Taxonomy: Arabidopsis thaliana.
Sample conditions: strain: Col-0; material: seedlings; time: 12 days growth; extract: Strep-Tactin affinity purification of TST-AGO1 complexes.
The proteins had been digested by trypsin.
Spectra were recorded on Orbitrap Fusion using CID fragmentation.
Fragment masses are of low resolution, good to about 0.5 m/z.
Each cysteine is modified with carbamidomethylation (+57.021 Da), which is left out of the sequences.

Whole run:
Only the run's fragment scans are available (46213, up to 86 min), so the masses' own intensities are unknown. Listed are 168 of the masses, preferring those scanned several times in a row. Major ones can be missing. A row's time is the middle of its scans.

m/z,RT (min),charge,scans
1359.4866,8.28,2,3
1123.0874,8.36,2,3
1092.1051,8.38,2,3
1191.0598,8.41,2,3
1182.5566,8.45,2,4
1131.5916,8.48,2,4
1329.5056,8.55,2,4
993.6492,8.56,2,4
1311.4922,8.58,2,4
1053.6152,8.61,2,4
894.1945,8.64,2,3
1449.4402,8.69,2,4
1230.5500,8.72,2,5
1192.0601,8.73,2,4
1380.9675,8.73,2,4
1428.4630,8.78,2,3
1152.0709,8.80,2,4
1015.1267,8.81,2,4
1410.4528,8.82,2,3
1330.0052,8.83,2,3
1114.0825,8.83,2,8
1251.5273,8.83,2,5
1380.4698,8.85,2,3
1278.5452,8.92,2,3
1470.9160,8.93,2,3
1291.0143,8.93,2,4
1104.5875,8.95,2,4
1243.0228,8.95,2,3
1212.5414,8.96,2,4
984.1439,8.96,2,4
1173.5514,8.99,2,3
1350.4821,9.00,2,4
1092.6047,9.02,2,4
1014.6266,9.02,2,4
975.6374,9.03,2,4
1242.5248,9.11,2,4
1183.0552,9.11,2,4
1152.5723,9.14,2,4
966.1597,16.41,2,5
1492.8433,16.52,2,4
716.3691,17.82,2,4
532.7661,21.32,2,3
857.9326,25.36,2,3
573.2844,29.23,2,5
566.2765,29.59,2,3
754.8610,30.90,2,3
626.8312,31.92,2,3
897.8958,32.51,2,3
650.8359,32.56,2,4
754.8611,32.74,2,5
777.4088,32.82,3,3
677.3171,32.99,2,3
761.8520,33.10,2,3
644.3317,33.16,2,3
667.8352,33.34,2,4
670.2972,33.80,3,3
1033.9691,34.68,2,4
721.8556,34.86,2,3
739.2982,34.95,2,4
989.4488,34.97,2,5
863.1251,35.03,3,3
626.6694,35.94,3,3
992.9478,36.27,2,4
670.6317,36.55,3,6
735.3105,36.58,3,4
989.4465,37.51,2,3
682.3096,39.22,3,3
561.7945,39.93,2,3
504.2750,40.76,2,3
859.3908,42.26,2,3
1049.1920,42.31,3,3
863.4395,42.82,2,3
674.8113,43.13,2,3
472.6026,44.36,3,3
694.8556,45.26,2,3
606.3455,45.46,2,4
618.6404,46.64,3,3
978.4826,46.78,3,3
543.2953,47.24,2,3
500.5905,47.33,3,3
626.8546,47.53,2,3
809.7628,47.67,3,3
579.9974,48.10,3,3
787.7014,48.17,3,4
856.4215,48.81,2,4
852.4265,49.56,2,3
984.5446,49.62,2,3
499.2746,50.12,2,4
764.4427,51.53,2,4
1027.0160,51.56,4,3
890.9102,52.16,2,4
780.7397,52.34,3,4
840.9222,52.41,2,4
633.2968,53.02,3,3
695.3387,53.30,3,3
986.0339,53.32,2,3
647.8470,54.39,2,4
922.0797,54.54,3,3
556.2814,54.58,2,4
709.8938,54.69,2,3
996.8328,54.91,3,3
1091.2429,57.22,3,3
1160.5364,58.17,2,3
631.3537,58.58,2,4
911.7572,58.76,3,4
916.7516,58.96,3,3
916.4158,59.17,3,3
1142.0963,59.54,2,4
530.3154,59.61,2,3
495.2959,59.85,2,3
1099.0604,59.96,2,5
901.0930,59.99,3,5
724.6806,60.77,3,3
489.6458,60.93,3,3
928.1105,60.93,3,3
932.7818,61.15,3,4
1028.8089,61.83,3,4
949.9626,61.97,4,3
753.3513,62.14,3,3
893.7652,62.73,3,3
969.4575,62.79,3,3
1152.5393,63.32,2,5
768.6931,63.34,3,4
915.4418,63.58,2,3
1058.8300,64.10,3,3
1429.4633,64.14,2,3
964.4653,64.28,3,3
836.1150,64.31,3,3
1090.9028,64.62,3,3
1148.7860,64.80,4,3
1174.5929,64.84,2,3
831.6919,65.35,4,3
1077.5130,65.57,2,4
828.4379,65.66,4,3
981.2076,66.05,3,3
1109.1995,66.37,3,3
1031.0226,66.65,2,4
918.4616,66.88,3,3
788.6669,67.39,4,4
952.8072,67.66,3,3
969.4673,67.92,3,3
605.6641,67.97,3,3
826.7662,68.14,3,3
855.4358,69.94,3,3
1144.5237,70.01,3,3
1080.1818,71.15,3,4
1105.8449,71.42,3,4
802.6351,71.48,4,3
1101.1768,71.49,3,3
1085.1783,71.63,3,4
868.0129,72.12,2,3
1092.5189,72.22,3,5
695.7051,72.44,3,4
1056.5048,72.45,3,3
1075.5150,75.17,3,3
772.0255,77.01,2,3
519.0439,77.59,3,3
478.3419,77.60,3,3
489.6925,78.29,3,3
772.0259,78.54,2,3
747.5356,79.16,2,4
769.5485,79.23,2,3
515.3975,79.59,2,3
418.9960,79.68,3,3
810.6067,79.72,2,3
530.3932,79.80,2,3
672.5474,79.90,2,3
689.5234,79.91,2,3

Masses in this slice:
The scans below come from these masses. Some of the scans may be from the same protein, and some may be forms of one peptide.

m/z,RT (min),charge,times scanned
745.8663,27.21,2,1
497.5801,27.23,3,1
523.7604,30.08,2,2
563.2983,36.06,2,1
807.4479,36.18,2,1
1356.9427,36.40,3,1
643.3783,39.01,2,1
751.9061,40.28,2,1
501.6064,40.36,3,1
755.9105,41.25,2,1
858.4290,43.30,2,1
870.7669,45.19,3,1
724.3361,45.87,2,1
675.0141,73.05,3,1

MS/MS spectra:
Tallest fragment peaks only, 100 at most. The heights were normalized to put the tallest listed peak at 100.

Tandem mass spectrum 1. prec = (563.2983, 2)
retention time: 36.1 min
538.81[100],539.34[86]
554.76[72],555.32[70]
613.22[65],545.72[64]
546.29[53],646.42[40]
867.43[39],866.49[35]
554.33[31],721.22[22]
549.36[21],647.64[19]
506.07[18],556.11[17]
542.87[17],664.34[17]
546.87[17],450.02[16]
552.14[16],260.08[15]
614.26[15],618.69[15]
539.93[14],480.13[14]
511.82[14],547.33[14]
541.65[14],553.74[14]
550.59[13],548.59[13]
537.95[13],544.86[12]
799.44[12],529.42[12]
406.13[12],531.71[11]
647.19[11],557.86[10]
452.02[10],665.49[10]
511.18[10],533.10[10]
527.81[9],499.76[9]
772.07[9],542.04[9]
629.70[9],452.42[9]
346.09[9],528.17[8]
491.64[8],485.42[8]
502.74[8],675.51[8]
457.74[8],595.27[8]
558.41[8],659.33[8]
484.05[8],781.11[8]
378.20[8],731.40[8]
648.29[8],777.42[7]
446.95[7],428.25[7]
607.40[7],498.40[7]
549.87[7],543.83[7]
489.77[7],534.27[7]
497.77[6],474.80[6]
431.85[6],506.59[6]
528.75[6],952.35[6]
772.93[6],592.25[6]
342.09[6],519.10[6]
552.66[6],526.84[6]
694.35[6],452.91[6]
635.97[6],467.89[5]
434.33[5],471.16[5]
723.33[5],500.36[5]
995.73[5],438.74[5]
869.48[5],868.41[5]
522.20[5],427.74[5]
Peak annotations: 260.08 [b2]; 480.13 [b4]; 497.77 [y8++]; 549.36 [y4]; 554.76 [prec-H2O++]; 646.42 [y5]; 659.33 [b6-NH3]; 866.49 [y7]
Ranking:
* MQGYPVFKR: 65%
Protein: Mitochondrial import inner membrane translocase subunit TIM44-2 (TIM44-2, Q5XF06), if the peptide is right

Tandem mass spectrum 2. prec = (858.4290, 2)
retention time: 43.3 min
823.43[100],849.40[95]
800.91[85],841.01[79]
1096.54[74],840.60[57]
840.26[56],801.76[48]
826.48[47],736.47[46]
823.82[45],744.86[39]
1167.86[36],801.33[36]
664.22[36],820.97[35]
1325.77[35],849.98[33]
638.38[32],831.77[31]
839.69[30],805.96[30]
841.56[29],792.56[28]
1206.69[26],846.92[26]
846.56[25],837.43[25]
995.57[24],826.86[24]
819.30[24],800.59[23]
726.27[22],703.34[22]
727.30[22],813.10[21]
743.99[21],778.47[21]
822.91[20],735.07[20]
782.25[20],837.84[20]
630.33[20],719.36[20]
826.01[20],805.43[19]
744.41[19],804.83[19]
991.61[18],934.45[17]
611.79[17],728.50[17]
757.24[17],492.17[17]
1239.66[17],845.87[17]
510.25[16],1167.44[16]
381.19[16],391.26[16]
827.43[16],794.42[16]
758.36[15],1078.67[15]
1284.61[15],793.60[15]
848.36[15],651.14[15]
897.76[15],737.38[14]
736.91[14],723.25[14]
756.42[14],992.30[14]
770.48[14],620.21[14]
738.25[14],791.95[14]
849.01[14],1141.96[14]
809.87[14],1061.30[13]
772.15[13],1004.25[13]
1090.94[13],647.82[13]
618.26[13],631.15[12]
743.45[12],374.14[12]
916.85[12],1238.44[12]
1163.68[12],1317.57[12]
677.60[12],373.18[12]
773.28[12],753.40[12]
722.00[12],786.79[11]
Peak annotations: 373.18 [b3-H2O]; 374.14 [b3-NH3]; 381.19 [y3]; 391.26 [b3]; 510.25 [y4]; 638.38 [y5]; 703.34 [b7-H2O]; 800.91 [y14++]; 849.40 [prec-H2O++]; 995.57 [y8]; 1078.67 [b10 or y9-H2O]; 1096.54 [y9]; 1167.86 [y10]; 1206.69 [b11]; 1325.77 [y12]
Ranking:
* DKFSAATEEVKESFK: 99%
Protein: Mitochondrial import inner membrane translocase subunit TIM44-2 (TIM44-2, Q5XF06)

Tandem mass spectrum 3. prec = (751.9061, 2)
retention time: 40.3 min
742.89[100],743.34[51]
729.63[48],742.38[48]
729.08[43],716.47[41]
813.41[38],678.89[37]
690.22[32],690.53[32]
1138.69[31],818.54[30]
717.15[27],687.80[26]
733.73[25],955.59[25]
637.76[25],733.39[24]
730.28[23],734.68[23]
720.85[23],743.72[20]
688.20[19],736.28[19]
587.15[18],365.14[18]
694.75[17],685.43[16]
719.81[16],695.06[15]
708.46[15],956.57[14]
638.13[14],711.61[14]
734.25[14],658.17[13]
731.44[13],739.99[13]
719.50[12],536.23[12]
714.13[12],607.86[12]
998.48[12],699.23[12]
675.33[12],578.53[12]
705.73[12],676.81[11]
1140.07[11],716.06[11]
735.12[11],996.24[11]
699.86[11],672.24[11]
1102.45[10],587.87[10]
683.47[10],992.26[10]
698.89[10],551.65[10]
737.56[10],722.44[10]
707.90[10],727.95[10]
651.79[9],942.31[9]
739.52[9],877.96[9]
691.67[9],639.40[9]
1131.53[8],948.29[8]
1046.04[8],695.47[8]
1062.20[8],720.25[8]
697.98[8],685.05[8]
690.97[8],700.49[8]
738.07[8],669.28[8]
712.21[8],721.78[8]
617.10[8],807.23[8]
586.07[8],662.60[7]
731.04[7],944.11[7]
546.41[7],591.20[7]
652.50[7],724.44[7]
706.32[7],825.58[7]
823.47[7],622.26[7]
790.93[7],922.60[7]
Peak annotations: 365.14 [y3]; 678.89 [b12++]; 685.43 [b6]; 690.22 [y6]; 742.89 [prec-H2O++]; 813.41 [b7]; 818.54 [y7]; 955.59 [y8]; 956.57 [y8 isotope]; 1138.69 [b10]
Ranking:
* LSEAFHKPLDFAK: 99%
Protein: Mitochondrial import inner membrane translocase subunit TIM44-2 (TIM44-2, Q5XF06)

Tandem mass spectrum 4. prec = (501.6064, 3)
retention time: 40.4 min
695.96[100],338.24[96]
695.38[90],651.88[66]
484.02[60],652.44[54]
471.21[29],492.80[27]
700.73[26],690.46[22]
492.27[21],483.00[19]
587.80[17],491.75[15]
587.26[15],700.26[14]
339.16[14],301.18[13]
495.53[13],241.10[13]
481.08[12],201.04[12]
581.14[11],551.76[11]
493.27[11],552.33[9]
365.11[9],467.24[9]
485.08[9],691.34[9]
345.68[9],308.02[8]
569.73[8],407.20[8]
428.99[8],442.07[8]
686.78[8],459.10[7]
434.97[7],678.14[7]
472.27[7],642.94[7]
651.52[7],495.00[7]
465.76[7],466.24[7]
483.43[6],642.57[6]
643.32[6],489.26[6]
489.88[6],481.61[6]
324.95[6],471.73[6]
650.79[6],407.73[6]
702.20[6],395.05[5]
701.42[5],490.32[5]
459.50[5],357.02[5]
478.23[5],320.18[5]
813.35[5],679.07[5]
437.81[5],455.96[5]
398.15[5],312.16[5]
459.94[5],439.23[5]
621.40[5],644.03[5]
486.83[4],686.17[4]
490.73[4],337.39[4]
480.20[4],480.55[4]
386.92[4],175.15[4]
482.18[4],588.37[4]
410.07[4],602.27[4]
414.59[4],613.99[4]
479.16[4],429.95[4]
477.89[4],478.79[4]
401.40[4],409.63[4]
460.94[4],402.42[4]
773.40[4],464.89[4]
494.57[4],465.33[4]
Same neutral mass as scan 3, in a different charge state and at about the same time. The peaks in common include that scan's b7, y3 and y6.
Peak annotations: 345.68 [y6++]; 365.11 [y3]; 407.20 [b7++]; 480.20 [y4]; 551.76 [y9++]; 569.73 [b10++]; 587.80 [y10++]; 651.88 [y11++]; 690.46 [y6]; 691.34 [y6 isotope]; 695.38 [y12++]; 813.35 [b7]
Ranking:
* LSEAFHKPLDFAK: 99%
Protein: Mitochondrial import inner membrane translocase subunit TIM44-2 (TIM44-2, Q5XF06)

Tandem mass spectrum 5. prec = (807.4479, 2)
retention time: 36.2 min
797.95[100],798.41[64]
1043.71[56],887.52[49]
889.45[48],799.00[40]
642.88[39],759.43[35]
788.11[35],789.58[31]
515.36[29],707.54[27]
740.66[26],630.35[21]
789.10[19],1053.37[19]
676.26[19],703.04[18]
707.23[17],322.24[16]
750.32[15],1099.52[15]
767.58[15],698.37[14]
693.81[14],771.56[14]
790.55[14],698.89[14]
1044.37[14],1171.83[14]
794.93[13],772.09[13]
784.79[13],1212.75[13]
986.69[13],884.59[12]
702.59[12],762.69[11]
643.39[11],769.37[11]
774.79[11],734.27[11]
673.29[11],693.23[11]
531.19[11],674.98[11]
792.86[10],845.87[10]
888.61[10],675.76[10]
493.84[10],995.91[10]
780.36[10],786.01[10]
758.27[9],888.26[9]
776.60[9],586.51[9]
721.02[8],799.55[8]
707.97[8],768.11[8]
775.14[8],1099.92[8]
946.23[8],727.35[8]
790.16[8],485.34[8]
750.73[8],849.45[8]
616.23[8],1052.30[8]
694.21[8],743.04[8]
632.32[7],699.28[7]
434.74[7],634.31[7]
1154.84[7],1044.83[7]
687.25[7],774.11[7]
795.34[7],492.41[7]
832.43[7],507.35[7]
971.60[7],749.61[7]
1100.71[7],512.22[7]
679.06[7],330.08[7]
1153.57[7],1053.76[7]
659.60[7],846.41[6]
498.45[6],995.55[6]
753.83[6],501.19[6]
Peak annotations: 330.08 [b3]; 493.84 [y8++]; 515.36 [y4]; 586.51 [y10++]; 630.35 [y5]; 642.88 [y11++]; 707.54 [y12++]; 727.35 [b7]; 759.43 [y6]; 772.09 [y13++]; 797.95 [prec-H2O++]; 887.52 [y7]; 986.69 [y8]; 1043.71 [y9]; 1099.52 [b10]; 1153.57 [y10-H2O]; 1212.75 [b11]
Ranking:
* AEELQGVKEDLKVR: 99%
Protein: Mitochondrial import inner membrane translocase subunit TIM44-2 (TIM44-2, Q5XF06)

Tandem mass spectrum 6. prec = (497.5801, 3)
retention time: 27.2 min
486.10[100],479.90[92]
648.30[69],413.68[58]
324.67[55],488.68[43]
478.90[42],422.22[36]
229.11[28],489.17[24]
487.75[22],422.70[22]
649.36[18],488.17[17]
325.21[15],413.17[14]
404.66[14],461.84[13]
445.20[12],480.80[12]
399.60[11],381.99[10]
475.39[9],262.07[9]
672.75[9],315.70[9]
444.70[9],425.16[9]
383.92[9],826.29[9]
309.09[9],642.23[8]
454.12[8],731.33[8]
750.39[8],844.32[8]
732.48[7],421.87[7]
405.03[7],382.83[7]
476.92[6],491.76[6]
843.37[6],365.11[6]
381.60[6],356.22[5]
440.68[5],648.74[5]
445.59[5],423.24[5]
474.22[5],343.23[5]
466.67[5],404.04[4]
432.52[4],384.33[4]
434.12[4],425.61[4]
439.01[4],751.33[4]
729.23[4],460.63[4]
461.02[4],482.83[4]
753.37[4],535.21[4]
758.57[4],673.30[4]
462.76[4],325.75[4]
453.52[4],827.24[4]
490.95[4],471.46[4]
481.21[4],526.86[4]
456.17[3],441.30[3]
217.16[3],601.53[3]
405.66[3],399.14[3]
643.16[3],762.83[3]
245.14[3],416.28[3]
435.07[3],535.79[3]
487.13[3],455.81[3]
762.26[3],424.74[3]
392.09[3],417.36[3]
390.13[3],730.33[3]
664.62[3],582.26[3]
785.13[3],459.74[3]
Peak annotations: 309.09 [b3-H2O]; 324.67 [y5++]; 381.99 [y6++]; 413.17 [b8-H2O++]; 422.22 [y3]; 425.16 [y7++]; 456.17 [b4]; 461.84 [b9-H2O++]; 642.23 [b6]; 643.16 [b6 isotope]; 648.30 [y5]; 672.75 [b12++]; 843.37 [b8]
Ranking:
* IRGEADSNPEFQK: 99%
Protein: Mitochondrial import inner membrane translocase subunit TIM44-2 (TIM44-2, Q5XF06)

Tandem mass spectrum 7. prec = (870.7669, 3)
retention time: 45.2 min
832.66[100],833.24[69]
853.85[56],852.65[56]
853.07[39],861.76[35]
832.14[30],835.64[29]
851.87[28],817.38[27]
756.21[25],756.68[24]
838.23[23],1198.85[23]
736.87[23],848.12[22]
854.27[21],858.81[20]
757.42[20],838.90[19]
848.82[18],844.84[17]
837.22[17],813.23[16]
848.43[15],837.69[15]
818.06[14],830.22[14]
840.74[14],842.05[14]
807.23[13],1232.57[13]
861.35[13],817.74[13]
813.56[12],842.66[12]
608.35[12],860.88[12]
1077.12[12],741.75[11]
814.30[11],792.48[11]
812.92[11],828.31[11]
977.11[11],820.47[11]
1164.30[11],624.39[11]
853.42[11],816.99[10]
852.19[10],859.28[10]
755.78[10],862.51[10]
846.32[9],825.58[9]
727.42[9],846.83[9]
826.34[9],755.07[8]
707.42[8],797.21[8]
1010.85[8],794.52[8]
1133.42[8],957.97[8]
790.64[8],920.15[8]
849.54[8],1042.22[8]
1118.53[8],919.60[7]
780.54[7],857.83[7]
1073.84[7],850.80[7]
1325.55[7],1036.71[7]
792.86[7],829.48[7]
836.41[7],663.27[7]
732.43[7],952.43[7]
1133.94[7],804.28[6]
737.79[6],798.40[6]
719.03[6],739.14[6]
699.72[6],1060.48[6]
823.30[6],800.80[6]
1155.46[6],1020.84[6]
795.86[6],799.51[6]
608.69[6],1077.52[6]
Peak annotations: 663.27 [y11++]; 707.42 [y6]; 727.42 [y12++ or b12-H2O++]; 756.21 [b7-NH3 or y19+++]; 919.60 [y15++]; 952.43 [b16++]; 977.11 [y16++]; 1077.12 [y18++]; 1164.30 [b20++]; 1232.57 [b21++]; 1325.55 [y11]
Ranking:
* SQEIAEDVREKWETSDNPIVHK: 90%
Protein: Mitochondrial import inner membrane translocase subunit TIM44-2 (TIM44-2, Q5XF06)

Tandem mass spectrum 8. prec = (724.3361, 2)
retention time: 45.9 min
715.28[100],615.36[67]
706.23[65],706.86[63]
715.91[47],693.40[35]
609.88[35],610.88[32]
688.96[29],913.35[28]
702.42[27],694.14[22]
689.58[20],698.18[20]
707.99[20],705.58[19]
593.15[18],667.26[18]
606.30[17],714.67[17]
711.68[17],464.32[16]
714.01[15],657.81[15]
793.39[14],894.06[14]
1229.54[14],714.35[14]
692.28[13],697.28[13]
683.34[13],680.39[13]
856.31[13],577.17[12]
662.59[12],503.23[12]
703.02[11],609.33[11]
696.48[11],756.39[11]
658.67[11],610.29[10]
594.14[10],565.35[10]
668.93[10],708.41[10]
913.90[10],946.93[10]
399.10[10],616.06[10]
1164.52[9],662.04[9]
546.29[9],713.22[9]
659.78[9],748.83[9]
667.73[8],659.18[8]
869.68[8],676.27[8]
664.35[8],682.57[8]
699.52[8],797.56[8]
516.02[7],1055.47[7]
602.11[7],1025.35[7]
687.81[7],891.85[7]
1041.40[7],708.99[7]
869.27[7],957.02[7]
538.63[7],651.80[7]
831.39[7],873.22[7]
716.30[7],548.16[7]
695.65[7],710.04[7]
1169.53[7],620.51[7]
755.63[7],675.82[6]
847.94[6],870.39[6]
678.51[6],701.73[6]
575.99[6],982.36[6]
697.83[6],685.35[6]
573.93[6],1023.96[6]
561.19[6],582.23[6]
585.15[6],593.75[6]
Peak annotations: 399.10 [y3]; 546.29 [y4]; 615.36 [y10++]; 676.27 [y5-NH3]; 688.96 [y11++]; 693.40 [y5]; 715.28 [prec-H2O++]; 856.31 [y6]; 913.35 [y7]; 1041.40 [y8]; 1164.52 [b10]; 1229.54 [y10]
Ranking:
* AFTSQGYFFDHK: 99%
Protein: Mitochondrial import inner membrane translocase subunit TIM44-2 (TIM44-2, Q5XF06)

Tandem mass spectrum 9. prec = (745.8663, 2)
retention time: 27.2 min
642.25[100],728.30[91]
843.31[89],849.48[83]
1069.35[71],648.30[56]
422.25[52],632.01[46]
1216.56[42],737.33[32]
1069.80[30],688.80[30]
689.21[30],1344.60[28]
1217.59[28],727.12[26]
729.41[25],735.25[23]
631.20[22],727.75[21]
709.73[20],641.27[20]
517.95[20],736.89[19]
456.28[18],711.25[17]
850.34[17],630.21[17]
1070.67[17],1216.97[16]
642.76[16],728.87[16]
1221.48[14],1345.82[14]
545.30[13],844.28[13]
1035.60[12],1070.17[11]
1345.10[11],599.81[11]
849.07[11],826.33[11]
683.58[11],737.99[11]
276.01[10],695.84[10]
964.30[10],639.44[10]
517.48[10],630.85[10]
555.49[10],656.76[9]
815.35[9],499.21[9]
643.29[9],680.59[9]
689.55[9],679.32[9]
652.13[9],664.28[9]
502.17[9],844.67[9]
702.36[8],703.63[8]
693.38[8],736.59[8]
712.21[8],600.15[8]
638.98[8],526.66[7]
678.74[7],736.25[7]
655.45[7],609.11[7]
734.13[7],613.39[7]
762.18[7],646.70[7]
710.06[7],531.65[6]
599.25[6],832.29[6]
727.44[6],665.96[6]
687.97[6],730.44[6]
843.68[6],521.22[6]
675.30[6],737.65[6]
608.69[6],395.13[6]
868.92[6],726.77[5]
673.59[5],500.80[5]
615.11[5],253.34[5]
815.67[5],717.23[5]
Same neutral mass as scan 6, in a different charge state and at about the same time. The peaks in common include that scan's b4, b6, b8, y3 and y5.
Peak annotations: 253.34 [b2-NH3]; 422.25 [y3]; 456.28 [b4]; 499.21 [a5]; 642.25 [b6]; 648.30 [y5]; 689.55 [y12++]; 711.25 [b7-H2O]; 737.33 [prec-H2O++]; 826.33 [b8-NH3]; 832.29 [y7-NH3]; 843.31 [b8]; 849.48 [y7]; 850.34 [y7 isotope]; 964.30 [y8]; 1035.60 [y9]; 1069.35 [b10]; 1216.56 [b11]; 1221.48 [y11]; 1344.60 [b12]
Ranking:
* IRGEADSNPEFQK: 99%
Protein: Mitochondrial import inner membrane translocase subunit TIM44-2 (TIM44-2, Q5XF06)

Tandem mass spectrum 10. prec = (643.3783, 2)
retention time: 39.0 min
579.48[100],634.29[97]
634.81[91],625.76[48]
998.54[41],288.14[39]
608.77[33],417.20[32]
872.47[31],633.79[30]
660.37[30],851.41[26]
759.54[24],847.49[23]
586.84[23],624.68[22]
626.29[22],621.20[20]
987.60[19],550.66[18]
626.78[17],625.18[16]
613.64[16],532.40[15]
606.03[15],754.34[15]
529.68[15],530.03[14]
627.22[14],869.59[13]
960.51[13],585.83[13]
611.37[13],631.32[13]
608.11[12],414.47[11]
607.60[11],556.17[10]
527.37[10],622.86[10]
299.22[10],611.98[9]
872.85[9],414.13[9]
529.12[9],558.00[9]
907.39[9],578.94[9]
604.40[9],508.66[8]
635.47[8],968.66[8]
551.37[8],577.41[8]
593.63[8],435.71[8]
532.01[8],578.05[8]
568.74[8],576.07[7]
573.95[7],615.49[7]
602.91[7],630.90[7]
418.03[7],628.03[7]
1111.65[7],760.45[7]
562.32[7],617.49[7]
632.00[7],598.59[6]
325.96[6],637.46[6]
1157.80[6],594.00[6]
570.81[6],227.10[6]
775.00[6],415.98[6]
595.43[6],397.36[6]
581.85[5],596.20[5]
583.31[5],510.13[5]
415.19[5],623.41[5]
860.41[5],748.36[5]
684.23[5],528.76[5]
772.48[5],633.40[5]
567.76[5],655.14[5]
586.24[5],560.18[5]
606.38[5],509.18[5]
Peak annotations: 288.14 [y2]; 299.22 [b3]; 397.36 [b4-NH3]; 414.47 [b4]; 417.20 [y3]; 418.03 [y3 isotope]; 509.18 [b5-H2O]; 527.37 [b5]; 532.40 [y4]; 579.48 [y10++]; 626.29 [b6]; 634.29 [prec-H2O++]; 660.37 [y5]; 754.34 [b7]; 759.54 [y6]; 760.45 [y6 isotope]; 851.41 [b8-H2O]; 869.59 [b8]; 872.47 [y7]; 987.60 [y8]; 998.54 [b9]; 1111.65 [b10]
Ranking:
* KGLDIVKDELR: 99%
Protein: Mitochondrial import inner membrane translocase subunit TIM44-2 (TIM44-2, Q5XF06)

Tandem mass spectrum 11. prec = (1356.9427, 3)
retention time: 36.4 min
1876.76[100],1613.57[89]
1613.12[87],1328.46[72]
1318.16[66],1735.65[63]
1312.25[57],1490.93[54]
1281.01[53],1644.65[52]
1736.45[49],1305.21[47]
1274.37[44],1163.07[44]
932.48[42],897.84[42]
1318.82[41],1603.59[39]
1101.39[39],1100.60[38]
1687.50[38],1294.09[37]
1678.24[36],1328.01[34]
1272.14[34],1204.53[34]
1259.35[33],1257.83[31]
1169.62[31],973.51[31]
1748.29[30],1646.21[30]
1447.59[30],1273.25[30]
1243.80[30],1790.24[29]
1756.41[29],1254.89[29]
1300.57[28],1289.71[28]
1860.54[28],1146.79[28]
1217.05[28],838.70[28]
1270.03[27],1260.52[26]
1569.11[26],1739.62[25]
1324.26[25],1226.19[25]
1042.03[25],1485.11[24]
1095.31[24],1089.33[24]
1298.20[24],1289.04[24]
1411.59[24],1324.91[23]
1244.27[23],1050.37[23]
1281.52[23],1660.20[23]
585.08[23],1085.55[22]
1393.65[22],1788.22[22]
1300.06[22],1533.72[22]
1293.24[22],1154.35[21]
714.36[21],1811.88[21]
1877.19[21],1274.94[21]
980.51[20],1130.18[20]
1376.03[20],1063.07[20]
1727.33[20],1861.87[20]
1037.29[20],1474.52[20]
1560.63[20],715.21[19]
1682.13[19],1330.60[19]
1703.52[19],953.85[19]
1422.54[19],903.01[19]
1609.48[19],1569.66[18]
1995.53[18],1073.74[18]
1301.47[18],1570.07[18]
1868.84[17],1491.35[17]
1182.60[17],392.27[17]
Peak annotations: 714.36 [y6]; 1089.33 [b11]; 1100.60 [y9]; 1101.39 [y19++]; 1130.18 [y20++]; 1254.89 [b25++]; 1289.04 [b37+++]; 1300.06 [y37+++]; 1318.82 [b26++]; 1324.26 [y24++]; 1393.65 [a15]; 1485.11 [b30++]; 1533.72 [y29++]; 1560.63 [y14]; 1569.11 [y30++]; 1613.12 [y31++]; 1613.57 [b32++]; 1735.65 [b34++]; 1756.41 [y34++]; 1811.88 [y35-H2O++]
Ranking:
* LGKEESAESASSSGTGTTEGEKQQQQSGSTEEQDTFFGK as its M+1 isotope: 60%
* LGKEESAESASSSGTGTTEGEKQQQ(+0.98)QSGSTEEQDTFFGK: 5%
* LGKEESAESASSSGTGTTEGEKQ(+0.98)QQQSGSTEEQDTFFGK: 5%
* LGKEESAESASSSGTGTTEGEKQQ(+0.98)QQSGSTEEQDTFFGK: 5%
Protein: Mitochondrial import inner membrane translocase subunit TIM44-2 (TIM44-2, Q5XF06), if the peptide is right

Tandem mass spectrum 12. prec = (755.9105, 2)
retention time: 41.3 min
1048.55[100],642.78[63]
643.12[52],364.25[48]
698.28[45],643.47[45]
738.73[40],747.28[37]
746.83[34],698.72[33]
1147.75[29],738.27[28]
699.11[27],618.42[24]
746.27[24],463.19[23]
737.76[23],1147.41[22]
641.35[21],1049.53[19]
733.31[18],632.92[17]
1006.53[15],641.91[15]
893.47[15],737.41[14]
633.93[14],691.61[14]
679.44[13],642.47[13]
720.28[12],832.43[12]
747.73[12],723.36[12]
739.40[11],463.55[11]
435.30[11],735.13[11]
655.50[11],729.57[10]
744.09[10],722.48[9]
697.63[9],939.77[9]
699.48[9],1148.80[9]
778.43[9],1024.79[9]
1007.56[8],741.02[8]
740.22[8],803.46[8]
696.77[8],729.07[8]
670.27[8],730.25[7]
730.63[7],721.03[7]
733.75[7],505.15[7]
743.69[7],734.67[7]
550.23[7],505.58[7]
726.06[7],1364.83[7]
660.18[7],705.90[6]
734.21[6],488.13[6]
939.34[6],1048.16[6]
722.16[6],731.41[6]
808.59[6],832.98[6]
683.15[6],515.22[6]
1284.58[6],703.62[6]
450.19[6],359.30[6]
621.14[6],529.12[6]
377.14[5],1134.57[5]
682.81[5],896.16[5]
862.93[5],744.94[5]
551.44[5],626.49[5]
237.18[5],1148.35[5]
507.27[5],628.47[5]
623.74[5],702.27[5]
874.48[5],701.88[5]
Peak annotations: 364.25 [b3]; 377.14 [y3]; 435.30 [a4]; 463.19 [b4]; 505.15 [y4]; 550.23 [b5]; 618.42 [y5]; 642.78 [y11++]; 679.44 [b6]; 733.31 [y6]; 747.28 [prec-H2O++]; 778.43 [b7]; 832.43 [y7]; 893.47 [b8]; 1006.53 [b9]; 1007.56 [b9 isotope]; 1048.55 [y9]; 1049.53 [y9 isotope]; 1134.57 [b10]; 1147.75 [y10]; 1284.58 [y11]; 1364.83 [b12]
Ranking:
* LLHVSEVDIQETK: 99%
Protein: Mitochondrial import inner membrane translocase subunit TIM44-2 (TIM44-2, Q5XF06)

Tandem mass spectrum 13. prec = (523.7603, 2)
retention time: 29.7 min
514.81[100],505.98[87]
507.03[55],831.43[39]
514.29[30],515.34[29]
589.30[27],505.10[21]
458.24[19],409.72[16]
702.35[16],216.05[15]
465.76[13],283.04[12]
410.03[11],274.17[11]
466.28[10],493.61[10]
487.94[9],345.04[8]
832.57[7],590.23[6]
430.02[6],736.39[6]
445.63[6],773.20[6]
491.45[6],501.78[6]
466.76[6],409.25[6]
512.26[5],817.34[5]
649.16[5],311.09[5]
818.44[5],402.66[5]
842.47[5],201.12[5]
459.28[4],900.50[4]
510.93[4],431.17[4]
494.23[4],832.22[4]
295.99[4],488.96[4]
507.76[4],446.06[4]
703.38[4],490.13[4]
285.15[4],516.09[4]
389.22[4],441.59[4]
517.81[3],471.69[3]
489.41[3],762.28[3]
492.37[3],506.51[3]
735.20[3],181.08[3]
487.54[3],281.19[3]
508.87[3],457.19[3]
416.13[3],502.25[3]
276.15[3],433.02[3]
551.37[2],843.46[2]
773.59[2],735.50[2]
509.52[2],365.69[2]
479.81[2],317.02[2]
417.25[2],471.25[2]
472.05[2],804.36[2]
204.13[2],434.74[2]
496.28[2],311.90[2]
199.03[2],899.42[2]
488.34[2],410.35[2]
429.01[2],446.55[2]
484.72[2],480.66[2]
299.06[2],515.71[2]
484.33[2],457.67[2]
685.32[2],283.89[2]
Peak annotations: 199.03 [b2-NH3]; 216.05 [b2]; 274.17 [y2]; 345.04 [b3]; 389.22 [y3]; 458.24 [b4]; 459.28 [b4 isotope]; 512.26 [b5-NH3]; 514.81 [prec-H2O++]; 589.30 [y5]; 590.23 [y5 isotope]; 685.32 [y6-NH3]; 702.35 [y6]; 703.38 [y6 isotope]; 831.43 [y7]
Ranking:
* SQEIAEDVR: 99%
Protein: Mitochondrial import inner membrane translocase subunit TIM44-2 (TIM44-2, Q5XF06) (or a close relative)

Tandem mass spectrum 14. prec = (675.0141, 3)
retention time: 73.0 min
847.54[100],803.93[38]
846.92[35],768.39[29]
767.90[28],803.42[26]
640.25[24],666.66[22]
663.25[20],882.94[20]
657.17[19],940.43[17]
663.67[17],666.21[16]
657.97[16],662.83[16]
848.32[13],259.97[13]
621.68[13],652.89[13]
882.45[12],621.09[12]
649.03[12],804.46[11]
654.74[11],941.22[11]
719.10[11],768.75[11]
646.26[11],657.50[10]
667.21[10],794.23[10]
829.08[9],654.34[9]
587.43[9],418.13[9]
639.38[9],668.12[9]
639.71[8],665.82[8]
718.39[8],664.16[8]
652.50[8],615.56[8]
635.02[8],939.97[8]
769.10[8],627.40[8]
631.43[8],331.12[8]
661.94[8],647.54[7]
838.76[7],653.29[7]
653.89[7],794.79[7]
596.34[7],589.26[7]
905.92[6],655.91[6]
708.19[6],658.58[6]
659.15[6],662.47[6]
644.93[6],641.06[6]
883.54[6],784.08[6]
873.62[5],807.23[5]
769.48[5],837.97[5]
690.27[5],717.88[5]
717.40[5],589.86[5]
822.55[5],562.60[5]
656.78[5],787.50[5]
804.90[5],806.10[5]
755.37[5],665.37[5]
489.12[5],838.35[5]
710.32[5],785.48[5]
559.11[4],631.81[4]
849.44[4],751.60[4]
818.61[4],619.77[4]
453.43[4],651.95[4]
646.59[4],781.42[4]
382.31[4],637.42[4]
Peak annotations: 259.97 [b3]; 418.13 [b5]; 489.12 [b6]; 639.71 [b13++]; 646.26 [y18+++]; 652.89 [y11++]; 719.10 [b8]; 768.39 [y13++]; 803.93 [y14++]; 846.92 [y15++ or b17++]; 882.94 [y16++]; 940.43 [y17++]
Ranking:
* SGDASATELFELGAVMLRR: 90%
Protein: Tetratricopeptide repeat domain-containing protein PYG7, chloroplastic (PYG7, B9DHG0)

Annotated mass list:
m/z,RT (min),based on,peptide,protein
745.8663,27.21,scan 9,IRGEADSNPEFQK,TIM44-2
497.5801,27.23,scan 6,IRGEADSNPEFQK,TIM44-2
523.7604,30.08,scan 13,SQEIAEDVR,TIM44-2 (or a close relative)
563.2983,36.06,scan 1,MQGYPVFKR (uncertain),"TIM44-2, if the peptide is right"
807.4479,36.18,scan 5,AEELQGVKEDLKVR,TIM44-2
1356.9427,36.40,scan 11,LGKEESAESASSSGTGTTEGEKQQQQSGSTEEQDTFFGK as its M+1 isotope (uncertain),"TIM44-2, if the peptide is right"
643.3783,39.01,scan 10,KGLDIVKDELR,TIM44-2
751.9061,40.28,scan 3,LSEAFHKPLDFAK,TIM44-2
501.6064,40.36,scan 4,LSEAFHKPLDFAK,TIM44-2
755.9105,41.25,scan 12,LLHVSEVDIQETK,TIM44-2
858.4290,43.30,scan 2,DKFSAATEEVKESFK,TIM44-2
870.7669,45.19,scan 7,SQEIAEDVREKWETSDNPIVHK,TIM44-2
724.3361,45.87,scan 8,AFTSQGYFFDHK,TIM44-2
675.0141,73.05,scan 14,SGDASATELFELGAVMLRR,PYG7

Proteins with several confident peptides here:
- Scans 2, 3, 4, 5, 6, 7, 8, 9, 10, 12 and 13: 9 peptides of Mitochondrial import inner membrane translocase subunit TIM44-2 (TIM44-2, Q5XF06). These scans cover residues 55-67, 76-89, 121-135, 184-207, 275-296 and 370-394 of its 469 residues. 1 of the peptides could also come from a close relative. Scans 1 and 11 may belong here too.